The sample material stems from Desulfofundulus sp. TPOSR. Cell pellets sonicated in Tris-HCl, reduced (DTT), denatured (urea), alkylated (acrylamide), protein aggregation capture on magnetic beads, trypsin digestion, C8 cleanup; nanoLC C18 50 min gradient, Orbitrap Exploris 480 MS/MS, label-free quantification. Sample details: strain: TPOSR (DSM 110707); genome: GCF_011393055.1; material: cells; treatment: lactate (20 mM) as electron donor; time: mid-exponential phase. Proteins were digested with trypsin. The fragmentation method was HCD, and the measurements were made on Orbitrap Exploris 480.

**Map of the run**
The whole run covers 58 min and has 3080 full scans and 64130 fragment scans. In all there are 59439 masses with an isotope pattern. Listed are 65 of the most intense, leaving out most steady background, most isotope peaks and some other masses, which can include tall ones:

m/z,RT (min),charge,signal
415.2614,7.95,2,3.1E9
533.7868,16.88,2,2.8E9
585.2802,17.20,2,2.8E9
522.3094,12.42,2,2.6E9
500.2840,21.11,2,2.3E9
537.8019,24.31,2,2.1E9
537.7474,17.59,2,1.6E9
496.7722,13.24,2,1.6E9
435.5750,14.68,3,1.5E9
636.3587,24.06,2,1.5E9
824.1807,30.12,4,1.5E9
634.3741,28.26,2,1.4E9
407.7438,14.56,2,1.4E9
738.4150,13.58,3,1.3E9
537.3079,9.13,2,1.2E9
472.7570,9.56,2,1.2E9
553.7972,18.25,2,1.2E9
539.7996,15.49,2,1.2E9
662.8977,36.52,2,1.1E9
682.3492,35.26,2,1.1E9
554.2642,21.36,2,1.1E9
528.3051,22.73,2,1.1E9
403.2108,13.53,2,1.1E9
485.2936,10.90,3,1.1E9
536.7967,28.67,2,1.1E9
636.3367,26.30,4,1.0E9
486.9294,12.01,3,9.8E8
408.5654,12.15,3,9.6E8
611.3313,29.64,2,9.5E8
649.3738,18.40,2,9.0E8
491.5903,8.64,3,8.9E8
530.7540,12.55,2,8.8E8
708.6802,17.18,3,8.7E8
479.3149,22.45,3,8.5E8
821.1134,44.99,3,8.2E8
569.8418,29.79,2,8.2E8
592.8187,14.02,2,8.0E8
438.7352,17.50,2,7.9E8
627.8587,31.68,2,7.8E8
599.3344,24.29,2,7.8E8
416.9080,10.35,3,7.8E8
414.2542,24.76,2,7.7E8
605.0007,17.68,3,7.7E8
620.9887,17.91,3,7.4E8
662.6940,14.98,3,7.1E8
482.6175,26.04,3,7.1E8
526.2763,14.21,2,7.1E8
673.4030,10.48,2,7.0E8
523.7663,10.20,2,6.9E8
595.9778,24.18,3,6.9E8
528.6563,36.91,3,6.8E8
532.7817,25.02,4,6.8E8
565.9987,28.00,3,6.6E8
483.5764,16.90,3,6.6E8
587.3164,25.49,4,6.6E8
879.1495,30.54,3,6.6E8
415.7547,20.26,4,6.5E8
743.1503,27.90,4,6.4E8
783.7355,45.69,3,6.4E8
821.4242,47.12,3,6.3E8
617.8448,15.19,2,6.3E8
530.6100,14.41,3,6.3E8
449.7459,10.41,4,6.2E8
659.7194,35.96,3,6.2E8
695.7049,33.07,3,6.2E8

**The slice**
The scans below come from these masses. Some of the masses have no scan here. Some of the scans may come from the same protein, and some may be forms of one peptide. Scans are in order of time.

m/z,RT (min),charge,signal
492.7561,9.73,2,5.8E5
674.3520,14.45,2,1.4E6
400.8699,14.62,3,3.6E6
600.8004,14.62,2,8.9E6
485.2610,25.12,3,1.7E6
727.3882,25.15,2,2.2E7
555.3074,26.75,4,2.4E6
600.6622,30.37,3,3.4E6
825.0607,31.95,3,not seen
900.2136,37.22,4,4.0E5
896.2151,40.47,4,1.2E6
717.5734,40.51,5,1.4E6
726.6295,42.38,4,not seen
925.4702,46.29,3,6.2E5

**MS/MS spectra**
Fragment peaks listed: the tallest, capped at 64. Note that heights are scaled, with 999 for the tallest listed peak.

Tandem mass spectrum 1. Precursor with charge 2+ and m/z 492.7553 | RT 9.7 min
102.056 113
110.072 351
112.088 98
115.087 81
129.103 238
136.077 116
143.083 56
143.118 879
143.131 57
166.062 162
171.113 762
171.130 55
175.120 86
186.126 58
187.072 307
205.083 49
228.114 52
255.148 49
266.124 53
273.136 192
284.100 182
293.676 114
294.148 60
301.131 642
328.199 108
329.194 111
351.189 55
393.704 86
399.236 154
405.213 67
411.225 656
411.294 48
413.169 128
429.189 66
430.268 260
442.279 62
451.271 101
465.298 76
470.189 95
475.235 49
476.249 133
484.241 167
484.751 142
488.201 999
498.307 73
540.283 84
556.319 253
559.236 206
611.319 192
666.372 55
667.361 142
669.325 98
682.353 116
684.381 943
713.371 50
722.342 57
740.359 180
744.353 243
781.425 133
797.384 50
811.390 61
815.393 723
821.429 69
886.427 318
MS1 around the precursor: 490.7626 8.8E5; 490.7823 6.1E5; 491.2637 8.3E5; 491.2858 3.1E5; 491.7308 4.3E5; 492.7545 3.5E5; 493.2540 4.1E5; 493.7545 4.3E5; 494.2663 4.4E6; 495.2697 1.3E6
Candidates, best first:
* YHQNLGPR (prob. 0.99)
Peak annotations: 110.072 -> immonium H; 112.088 -> immonium R-NH3; 136.077 -> immonium Y; 175.120 -> y1; 255.148 -> y2-NH3; 273.136 -> a2; 301.131 -> b2; 329.194 -> y3; 411.225 -> y7 2+; 429.189 -> b3; 442.279 -> y4; 484.241 -> precursor-NH3 2+; 556.319 -> y5; 667.361 -> y6-NH3; 684.381 -> y6

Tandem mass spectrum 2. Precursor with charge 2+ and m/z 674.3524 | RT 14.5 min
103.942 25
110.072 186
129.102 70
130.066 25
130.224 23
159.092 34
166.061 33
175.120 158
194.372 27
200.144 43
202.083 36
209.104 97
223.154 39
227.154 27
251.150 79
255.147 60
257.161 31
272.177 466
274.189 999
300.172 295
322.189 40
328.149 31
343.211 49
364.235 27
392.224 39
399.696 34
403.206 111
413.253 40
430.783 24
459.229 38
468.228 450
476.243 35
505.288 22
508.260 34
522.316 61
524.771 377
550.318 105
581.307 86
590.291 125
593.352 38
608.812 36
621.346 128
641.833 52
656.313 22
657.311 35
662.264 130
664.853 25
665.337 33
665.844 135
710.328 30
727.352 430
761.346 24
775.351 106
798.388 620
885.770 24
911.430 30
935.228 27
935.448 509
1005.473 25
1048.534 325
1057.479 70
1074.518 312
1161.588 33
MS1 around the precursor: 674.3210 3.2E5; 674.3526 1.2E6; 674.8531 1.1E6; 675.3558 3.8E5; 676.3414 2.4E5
Candidates, best first:
* WIIHAHNSDVR (prob. 0.99)
Peak annotations: 110.072 -> immonium H; 159.092 -> immonium W; 175.120 -> y1; 202.083 -> int NS; 209.104 -> int HA; 223.154 -> int IH-CO; 251.150 -> int IH; 257.161 -> y2-NH3; 272.177 -> a2; 274.189 -> y2; 300.172 -> b2; 322.189 -> int IHA; 364.235 -> int IIH; 399.696 -> y7 2+; 413.253 -> b3; 468.228 -> y8 2+; 476.243 -> y4; 524.771 -> y9 2+; 550.318 -> b4; 581.307 -> y10 2+; 590.291 -> y5; 665.844 -> precursor-NH3 2+; 710.328 -> y6-NH3; 727.352 -> y6; 798.388 -> y7; 935.448 -> y8; 1048.534 -> y9; 1074.518 -> b9

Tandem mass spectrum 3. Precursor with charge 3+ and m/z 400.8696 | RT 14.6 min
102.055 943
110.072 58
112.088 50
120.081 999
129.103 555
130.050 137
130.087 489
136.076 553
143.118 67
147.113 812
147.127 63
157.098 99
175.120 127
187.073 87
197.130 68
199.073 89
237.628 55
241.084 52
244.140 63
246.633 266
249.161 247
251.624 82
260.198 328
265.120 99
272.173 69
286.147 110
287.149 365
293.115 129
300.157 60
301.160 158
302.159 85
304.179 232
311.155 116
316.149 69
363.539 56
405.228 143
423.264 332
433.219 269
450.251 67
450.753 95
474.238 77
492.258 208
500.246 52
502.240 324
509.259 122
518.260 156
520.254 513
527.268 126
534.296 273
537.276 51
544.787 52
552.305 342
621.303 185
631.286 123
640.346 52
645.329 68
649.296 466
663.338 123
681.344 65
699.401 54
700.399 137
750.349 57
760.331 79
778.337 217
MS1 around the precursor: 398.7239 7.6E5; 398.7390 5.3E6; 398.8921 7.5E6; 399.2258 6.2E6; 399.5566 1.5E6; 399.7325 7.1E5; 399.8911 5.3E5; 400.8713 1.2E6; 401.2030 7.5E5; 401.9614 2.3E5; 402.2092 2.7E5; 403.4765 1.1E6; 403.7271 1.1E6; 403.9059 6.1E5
Candidates, best first:
* FRESEEYIK (prob. 0.99)
Peak annotations: 102.055 -> immonium E; 112.088 -> immonium R-NH3; 120.081 -> immonium F; 129.103 -> y1-H2O; 130.087 -> y1-NH3; 136.076 -> immonium Y; 147.113 -> y1; 251.624 -> b4-H2O 2+; 260.198 -> y2; 265.120 -> int EY-CO; 287.149 -> b2-NH3; 293.115 -> int EY; 304.179 -> b2; 316.149 -> b5-H2O 2+; 405.228 -> a3; 423.264 -> y3; 433.219 -> b3; 492.258 -> a4; 502.240 -> b4-H2O; 518.260 -> y8-H2O 2+; 520.254 -> b4; 527.268 -> y8 2+; 534.296 -> y4-H2O; 552.305 -> y4; 621.303 -> a5; 631.286 -> b5-H2O; 649.296 -> b5; 663.338 -> y5-H2O; 681.344 -> y5; 750.349 -> a6; 760.331 -> b6-H2O; 778.337 -> b6

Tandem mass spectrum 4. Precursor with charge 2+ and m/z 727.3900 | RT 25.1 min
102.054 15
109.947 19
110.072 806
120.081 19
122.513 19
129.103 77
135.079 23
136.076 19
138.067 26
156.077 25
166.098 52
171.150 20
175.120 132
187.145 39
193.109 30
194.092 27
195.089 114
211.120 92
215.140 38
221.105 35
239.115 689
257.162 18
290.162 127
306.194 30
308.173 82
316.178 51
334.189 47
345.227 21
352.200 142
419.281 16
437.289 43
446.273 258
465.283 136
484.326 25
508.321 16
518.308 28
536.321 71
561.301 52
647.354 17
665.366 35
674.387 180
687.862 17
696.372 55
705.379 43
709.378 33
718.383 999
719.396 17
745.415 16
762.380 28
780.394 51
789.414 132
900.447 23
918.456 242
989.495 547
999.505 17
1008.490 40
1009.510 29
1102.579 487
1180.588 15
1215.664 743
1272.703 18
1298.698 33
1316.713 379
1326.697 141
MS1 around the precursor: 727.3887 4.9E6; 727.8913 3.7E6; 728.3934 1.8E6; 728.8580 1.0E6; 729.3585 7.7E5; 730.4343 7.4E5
Candidates, best first:
* HTLLAEDLDTAVR (prob. 0.99)
Peak annotations: 102.054 -> immonium E; 110.072 -> immonium H; 175.120 -> y1; 187.145 -> int TL-CO; 211.120 -> a2; 215.140 -> int TL; 221.105 -> b2-H2O; 239.115 -> b2; 257.162 -> y2-NH3; 334.189 -> b3-H2O; 345.227 -> y3; 352.200 -> b3; 437.289 -> a4; 446.273 -> y4; 465.283 -> b4; 518.308 -> b5-H2O; 536.321 -> b5; 561.301 -> y5; 647.354 -> b6-H2O; 665.366 -> b6; 674.387 -> y6; 718.383 -> precursor-H2O 2+; 762.380 -> b7-H2O; 780.394 -> b7; 789.414 -> y7; 900.447 -> y8-H2O; 918.456 -> y8; 989.495 -> y9; 1102.579 -> y10; 1180.588 -> b11; 1215.664 -> y11; 1298.698 -> y12-H2O; 1316.713 -> y12

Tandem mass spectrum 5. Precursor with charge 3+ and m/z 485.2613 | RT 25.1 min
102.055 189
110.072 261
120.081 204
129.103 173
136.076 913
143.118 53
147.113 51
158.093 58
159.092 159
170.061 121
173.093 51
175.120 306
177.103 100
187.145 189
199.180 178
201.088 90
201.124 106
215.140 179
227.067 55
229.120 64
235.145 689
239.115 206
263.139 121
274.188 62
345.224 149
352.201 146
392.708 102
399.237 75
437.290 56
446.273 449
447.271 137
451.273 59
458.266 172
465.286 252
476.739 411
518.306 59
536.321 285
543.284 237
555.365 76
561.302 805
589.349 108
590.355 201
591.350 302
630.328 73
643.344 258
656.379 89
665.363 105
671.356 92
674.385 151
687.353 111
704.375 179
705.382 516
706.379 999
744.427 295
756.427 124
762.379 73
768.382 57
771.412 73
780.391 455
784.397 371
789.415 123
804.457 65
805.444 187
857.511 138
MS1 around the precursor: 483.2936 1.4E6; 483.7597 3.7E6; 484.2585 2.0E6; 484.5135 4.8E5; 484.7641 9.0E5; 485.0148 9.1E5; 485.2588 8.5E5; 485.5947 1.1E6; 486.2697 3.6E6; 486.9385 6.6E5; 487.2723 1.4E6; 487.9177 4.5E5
Same neutral mass as scan 4, at another charge and at about the same time. The peaks in common include that scan's b6, b7, y1, y3, y4, y5, y6 and y7.
Candidates, best first:
* HTLLAEDLDTAVR (prob. 0.99)
Peak annotations: 102.055 -> immonium E; 110.072 -> immonium H; 158.093 -> y1-NH3; 175.120 -> y1; 239.115 -> b2; 274.188 -> y2; 345.224 -> y3; 352.201 -> b3; 437.290 -> a4; 446.273 -> y4; 447.271 -> b4-H2O; 465.286 -> b4; 518.306 -> b5-H2O; 536.321 -> b5; 543.284 -> y5-H2O; 561.302 -> y5; 656.379 -> y6-H2O; 665.363 -> b6; 674.385 -> y6; 762.379 -> b7-H2O; 771.412 -> y7-H2O; 780.391 -> b7; 789.415 -> y7

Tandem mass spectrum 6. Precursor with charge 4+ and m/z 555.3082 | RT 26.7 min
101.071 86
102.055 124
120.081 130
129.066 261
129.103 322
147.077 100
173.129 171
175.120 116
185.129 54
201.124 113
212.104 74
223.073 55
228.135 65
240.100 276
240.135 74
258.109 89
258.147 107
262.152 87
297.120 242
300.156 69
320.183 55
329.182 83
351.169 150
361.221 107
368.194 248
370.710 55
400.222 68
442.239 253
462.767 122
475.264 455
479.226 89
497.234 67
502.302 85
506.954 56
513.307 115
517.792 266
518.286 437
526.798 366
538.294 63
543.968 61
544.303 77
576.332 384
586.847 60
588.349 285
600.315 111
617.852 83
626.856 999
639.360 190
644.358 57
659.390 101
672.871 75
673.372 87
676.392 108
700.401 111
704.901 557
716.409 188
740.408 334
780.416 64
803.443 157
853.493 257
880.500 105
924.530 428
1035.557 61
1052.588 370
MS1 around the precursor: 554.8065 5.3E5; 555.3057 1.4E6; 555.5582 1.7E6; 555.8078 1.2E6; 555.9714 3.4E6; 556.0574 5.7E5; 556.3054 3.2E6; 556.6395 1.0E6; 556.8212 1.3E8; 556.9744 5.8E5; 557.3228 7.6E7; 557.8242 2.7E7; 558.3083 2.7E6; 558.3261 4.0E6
Candidates, best first:
* RVAGTDKILAFDGASGALNVSR (prob. 0.99)
Peak annotations: 120.081 -> immonium F; 175.120 -> y1; 262.152 -> y2; 361.221 -> y3; 475.264 -> y4; 513.307 -> b10 2+; 586.847 -> b11 2+; 588.349 -> y5; 600.315 -> b6; 644.358 -> b12 2+; 659.390 -> y6; 672.871 -> b13 2+; 673.372 -> b13 2+ iso1; 716.409 -> y7; 780.416 -> b16 2+; 803.443 -> y8
Probable co-eluting peptide: EQGVTVQALTHEVVR, 3+, precursor 555.97. Ions: 258.109 -> b2; 502.302 -> y4; 639.360 -> y5; 740.408 -> y6; 853.493 -> y7; 924.530 -> y8; 1052.588 -> y9

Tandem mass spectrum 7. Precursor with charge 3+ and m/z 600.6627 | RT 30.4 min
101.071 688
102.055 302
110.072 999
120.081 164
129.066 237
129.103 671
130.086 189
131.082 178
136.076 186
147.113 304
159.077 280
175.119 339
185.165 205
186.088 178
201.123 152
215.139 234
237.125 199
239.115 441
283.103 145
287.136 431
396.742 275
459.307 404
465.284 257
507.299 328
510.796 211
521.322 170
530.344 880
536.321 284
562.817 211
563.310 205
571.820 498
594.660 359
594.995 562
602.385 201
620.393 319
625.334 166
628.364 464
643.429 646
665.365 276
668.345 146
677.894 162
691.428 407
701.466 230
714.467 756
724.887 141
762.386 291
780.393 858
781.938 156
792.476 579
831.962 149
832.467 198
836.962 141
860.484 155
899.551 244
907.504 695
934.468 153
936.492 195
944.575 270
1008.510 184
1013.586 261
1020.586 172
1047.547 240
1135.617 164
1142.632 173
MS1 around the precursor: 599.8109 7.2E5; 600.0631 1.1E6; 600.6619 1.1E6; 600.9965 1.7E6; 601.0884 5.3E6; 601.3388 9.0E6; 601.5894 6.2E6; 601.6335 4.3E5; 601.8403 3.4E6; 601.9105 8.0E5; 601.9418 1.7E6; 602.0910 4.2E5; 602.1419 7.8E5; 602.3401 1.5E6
Relative to scan 4, the neutral mass is about 346.20 Da heavier. Recurring here: scan 4's b2, b4, b5, b6 and b7. Shifted by that mass: that scan's y1 to 521.322 (y4 here), y3 to 691.428 (y6 here), y4 to 792.476 (y7 here), y5 to 907.504 (y8 here), y6 to 1020.586 (y9 here).
Candidates, best first:
* HTLLAEDLDTAVRFAK (prob. 0.99)
Peak annotations: 102.055 -> immonium E; 110.072 -> immonium H; 120.081 -> immonium F; 129.103 -> y1-H2O; 130.086 -> y1-NH3; 147.113 -> y1; 201.123 -> y2-NH3; 215.139 -> int TL; 239.115 -> b2; 396.742 -> y7 2+; 465.284 -> b4; 510.796 -> y9 2+; 521.322 -> y4; 536.321 -> b5; 594.660 -> precursor-H2O 3+; 594.995 -> precursor-H2O 3+ iso1; 620.393 -> y5; 665.365 -> b6; 691.428 -> y6; 724.887 -> y13 2+; 762.386 -> b7-H2O; 780.393 -> b7; 792.476 -> y7; 831.962 -> y15 2+; 832.467 -> y15 2+ iso1; 907.504 -> y8; 1008.510 -> b9; 1020.586 -> y9; 1135.617 -> y10

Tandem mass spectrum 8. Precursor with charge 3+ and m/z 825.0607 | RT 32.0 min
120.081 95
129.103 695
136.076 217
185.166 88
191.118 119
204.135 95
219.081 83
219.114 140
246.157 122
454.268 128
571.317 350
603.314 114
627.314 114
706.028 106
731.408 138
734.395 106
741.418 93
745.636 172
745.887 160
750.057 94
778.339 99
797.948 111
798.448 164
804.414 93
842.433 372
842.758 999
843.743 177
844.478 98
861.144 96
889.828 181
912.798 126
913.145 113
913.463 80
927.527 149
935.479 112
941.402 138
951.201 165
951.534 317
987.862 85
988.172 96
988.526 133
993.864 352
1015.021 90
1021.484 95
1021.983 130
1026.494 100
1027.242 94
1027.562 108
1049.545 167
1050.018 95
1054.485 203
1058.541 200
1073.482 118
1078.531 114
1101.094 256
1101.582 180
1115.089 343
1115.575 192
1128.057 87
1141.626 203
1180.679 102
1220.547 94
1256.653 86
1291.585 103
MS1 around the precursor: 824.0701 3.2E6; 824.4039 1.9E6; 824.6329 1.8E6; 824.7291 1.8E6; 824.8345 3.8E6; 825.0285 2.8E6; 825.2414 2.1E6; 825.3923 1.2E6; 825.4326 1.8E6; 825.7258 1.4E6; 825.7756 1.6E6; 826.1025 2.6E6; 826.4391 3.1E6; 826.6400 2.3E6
Candidates, best first:
* FRESEEYIKAFGLDEYYEGK (prob. 0.90)
Peak annotations: 120.081 -> immonium F; 129.103 -> y1-H2O; 136.076 -> immonium Y; 204.135 -> y2; 627.314 -> b10 2+; 778.339 -> b6; 941.402 -> b7; 1026.494 -> a8; 1054.485 -> b8; 1073.482 -> y9; 1220.547 -> y10; 1291.585 -> y11

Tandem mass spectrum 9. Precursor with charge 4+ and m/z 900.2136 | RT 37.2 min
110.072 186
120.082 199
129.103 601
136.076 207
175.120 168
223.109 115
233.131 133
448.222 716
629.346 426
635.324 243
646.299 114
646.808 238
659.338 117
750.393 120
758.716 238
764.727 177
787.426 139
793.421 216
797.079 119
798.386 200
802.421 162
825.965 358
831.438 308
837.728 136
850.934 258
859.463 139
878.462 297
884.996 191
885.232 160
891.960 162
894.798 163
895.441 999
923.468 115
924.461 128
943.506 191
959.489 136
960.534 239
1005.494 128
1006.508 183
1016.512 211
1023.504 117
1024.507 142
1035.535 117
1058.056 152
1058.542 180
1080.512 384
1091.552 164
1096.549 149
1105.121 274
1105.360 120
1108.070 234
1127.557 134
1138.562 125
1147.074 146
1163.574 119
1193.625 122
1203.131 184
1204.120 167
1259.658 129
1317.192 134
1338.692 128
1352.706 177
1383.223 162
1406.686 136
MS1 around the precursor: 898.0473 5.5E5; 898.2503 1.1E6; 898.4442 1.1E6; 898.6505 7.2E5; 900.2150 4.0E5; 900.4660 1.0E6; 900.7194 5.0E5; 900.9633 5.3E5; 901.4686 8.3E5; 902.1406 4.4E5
Candidates, best first:
* VDLSMIKPGDSVNVLGSHHGFTLLGGAPYAEM[+15.9949]LR (prob. 0.90)
Peak annotations: 110.072 -> immonium H; 120.082 -> immonium F; 136.076 -> immonium Y; 175.120 -> y1; 448.222 -> y7 2+; 635.324 -> y5; 659.338 -> b6; 764.727 -> b22 3+; 798.386 -> y6; 802.421 -> b23 3+; 831.438 -> y7-CH4SO; 895.441 -> y7; 1005.494 -> y9-H2O; 1006.508 -> y19-H2O 2+; 1023.504 -> y9; 1024.507 -> y9 iso1; 1080.512 -> y10; 1193.625 -> y11; 1203.131 -> b23 2+; 1259.658 -> b24 2+; 1338.692 -> b13-H2O

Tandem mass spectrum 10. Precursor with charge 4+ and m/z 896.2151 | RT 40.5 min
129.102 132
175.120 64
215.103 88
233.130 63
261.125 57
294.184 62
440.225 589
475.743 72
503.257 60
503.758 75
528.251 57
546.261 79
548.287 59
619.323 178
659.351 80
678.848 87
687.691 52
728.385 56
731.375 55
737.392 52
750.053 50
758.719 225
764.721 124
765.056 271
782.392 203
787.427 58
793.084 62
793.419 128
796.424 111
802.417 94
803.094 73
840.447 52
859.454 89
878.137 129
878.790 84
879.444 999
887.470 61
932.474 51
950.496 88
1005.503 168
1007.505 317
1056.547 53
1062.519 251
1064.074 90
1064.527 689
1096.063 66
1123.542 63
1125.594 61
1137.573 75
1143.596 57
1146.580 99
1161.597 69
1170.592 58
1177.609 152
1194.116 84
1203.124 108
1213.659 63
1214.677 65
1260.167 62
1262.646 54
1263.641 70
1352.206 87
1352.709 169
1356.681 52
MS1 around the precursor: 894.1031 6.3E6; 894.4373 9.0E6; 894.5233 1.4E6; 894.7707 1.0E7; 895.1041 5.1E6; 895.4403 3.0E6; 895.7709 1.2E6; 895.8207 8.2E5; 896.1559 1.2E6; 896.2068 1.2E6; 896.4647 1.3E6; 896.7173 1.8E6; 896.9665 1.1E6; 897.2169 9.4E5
Relative to scan 9, the neutral mass is about 15.99 Da lighter. Shared peaks include scan 9's b6, b22 3+, b23 2+, b23 3+ and y1. Shifted by that mass, divided by the ion's charge: that scan's y5 to 619.323, y6 to 782.392, y7 to 879.444, y7 2+ to 440.225, y9 to 1007.505.
Candidates, best first:
* VDLSMIKPGDSVNVLGSHHGFTLLGGAPYAEMLR (prob. 0.99)
Peak annotations: 175.120 -> y1; 215.103 -> b2; 233.130 -> int PY-CO; 261.125 -> int PY; 440.225 -> y7 2+; 475.743 -> y8 2+; 528.251 -> b5-H2O; 546.261 -> b5; 548.287 -> y4; 619.323 -> y5; 659.351 -> b6; 678.848 -> b13 2+; 728.385 -> b14 2+; 764.721 -> b22 3+; 765.056 -> b22 3+ iso1; 782.392 -> y6; 802.417 -> b23 3+; 878.137 -> b26 3+; 879.444 -> y7; 932.474 -> y27 3+; 1007.505 -> y9; 1056.547 -> b10; 1064.527 -> y10; 1096.063 -> b21 2+; 1137.573 -> b22-H2O 2+; 1146.580 -> b22 2+; 1161.597 -> y33 3+; 1170.592 -> y22 2+; 1177.609 -> y11; 1194.116 -> b23-H2O 2+; 1203.124 -> b23 2+; 1263.641 -> y24 2+; 1352.206 -> b27 2+; 1352.709 -> b27 2+ iso1; 1356.681 -> b13

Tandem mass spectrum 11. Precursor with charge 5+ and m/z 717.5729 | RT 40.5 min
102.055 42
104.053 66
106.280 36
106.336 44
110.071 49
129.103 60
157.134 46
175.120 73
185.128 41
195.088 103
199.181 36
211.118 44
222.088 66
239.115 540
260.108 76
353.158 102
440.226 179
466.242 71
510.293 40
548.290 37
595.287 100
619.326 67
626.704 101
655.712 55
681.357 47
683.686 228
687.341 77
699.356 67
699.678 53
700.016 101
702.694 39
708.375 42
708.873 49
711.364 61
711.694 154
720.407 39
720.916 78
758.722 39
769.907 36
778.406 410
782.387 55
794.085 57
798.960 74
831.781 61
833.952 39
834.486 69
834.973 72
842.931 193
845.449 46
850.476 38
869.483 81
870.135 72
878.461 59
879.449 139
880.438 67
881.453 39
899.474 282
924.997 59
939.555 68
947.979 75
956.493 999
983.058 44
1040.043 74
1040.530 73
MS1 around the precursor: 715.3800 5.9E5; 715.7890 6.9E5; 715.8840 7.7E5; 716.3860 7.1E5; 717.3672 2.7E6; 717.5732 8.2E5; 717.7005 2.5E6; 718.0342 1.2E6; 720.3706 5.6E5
Candidates, best first:
* VDLSMIKPGDSVN[+0.9840]VLGSHHGFTLLGGAPYAEMLR selected as M+1 (prob. 0.30)
* VDLSMIKPGDSVNVLGSHHGFTLLGGAPYAEMLR selected as M+2 (prob. 0.25)
* something unlisted (prob. 0.45)
Peak annotations under the best match: 102.055 -> immonium E; 104.053 -> immonium M; 110.071 -> immonium H; 175.120 -> y1; 440.226 -> y7 2+; 548.290 -> y4; 619.326 -> y5; 769.907 -> y14 2+; 782.387 -> y6; 878.461 -> b26 3+; 879.449 -> y7; 881.453 -> y25 3+

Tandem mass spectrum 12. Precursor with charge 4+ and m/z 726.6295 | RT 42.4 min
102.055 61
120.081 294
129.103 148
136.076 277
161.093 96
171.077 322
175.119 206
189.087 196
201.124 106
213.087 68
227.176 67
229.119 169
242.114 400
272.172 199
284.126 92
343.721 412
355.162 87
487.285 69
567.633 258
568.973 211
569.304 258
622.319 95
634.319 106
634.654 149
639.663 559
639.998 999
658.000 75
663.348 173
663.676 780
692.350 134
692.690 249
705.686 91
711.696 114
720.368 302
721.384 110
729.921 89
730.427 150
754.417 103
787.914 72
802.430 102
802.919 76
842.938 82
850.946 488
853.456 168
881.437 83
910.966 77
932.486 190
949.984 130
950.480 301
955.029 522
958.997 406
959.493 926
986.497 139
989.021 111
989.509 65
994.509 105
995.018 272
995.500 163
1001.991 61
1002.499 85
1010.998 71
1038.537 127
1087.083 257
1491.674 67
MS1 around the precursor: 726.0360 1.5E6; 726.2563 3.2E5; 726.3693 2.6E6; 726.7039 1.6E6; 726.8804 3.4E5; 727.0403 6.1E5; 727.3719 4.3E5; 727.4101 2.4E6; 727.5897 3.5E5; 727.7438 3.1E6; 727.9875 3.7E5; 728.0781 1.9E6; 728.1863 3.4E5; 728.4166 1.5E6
Candidates, best first:
* DLFPDAAPVIYPGENGLEMIREATRK selected as M+1 (prob. 0.90)
Peak annotations: 102.055 -> immonium E; 120.081 -> immonium F; 129.103 -> y1-H2O; 136.076 -> immonium Y; 201.124 -> a2; 229.119 -> b2; 567.633 -> y15 3+; 692.690 -> y18 3+; 802.430 -> y14 2+; 850.946 -> y15 2+; 932.486 -> y16 2+; 989.021 -> y17 2+; 1038.537 -> y18 2+; 1087.083 -> y19 2+

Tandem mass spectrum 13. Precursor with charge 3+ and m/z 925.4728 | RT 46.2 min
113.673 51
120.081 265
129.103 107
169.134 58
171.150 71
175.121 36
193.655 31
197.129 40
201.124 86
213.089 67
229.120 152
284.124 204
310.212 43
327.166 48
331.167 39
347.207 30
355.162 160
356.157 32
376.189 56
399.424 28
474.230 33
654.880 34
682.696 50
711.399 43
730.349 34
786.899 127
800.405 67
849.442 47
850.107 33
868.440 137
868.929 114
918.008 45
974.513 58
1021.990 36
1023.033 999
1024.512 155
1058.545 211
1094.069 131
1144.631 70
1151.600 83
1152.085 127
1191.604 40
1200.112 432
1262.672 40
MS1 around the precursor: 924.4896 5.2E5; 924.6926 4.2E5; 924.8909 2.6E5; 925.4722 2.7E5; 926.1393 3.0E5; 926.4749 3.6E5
Candidates, best first:
* DLFPDAAPVIYPGENGLEMIREATR (prob. 0.90)
Peak annotations: 120.081 -> immonium F; 169.134 -> int PV-CO; 175.121 -> y1; 197.129 -> int PV; 201.124 -> a2; 213.089 -> int PD; 229.120 -> b2; 284.124 -> int PDA; 347.207 -> y3; 355.162 -> int PDAA; 376.189 -> b3; 730.349 -> b7; 786.899 -> y14 2+; 849.442 -> y23 3+; 868.440 -> y15 2+; 974.513 -> y17 2+; 1023.033 -> y18 2+; 1058.545 -> y19 2+; 1094.069 -> y20 2+; 1151.600 -> y21 2+; 1191.604 -> y22-NH3 2+; 1200.112 -> y22 2+

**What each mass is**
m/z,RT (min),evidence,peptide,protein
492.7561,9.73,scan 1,YHQNLGPR,LarA-like N-terminal domain-containing protein (A0A1M6F9H2)
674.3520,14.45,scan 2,WIIHAHNSDVR,LarA-like N-terminal domain-containing protein (A0A1M6F9H2)
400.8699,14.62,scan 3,FRESEEYIK,LarA-like N-terminal domain-containing protein (A0A1M6F9H2)
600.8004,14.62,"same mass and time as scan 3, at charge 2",FRESEEYIK,LarA-like N-terminal domain-containing protein (A0A1M6F9H2)
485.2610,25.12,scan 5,HTLLAEDLDTAVR,LarA-like N-terminal domain-containing protein (A0A1M6F9H2)
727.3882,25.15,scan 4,HTLLAEDLDTAVR,LarA-like N-terminal domain-containing protein (A0A1M6F9H2)
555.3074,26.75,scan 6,RVAGTDKILAFDGASGALNVSR,LarA-like N-terminal domain-containing protein (A0A1M6F9H2)
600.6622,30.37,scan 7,HTLLAEDLDTAVRFAK,LarA-like N-terminal domain-containing protein (A0A1M6F9H2)
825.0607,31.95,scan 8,FRESEEYIKAFGLDEYYEGK,LarA-like N-terminal domain-containing protein (A0A1M6F9H2)
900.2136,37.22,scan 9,VDLSMIKPGDSVNVLGSHHGFTLLGGAPYAEM[+15.9949]LR,LarA-like N-terminal domain-containing protein (A0A1M6F9H2)
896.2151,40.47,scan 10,VDLSMIKPGDSVNVLGSHHGFTLLGGAPYAEMLR,LarA-like N-terminal domain-containing protein (A0A1M6F9H2)
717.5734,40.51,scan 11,VDLSMIKPGDSVN[+0.9840]VLGSHHGFTLLGGAPYAEMLR selected as M+1 (only a guess),"LarA-like N-terminal domain-containing protein (A0A1M6F9H2), if the peptide is right"
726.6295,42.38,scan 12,DLFPDAAPVIYPGENGLEMIREATRK selected as M+1,LarA-like N-terminal domain-containing protein (A0A1M6F9H2)
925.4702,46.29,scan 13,DLFPDAAPVIYPGENGLEMIREATR,LarA-like N-terminal domain-containing protein (A0A1M6F9H2)

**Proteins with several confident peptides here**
- Scans 1, 2, 3, 4, 5, 6, 7, 8, 9, 10, 12 and 13: 10 peptides of LarA-like N-terminal domain-containing protein (SAMN02745219_01411, A0A1M6F9H2, Desulfofundulus thermosubterraneus). These scans cover residues 40-65, 70-103, 128-147, 178-188, 216-223 and 404-441 of its 480 residues. Scan 11 may belong here too.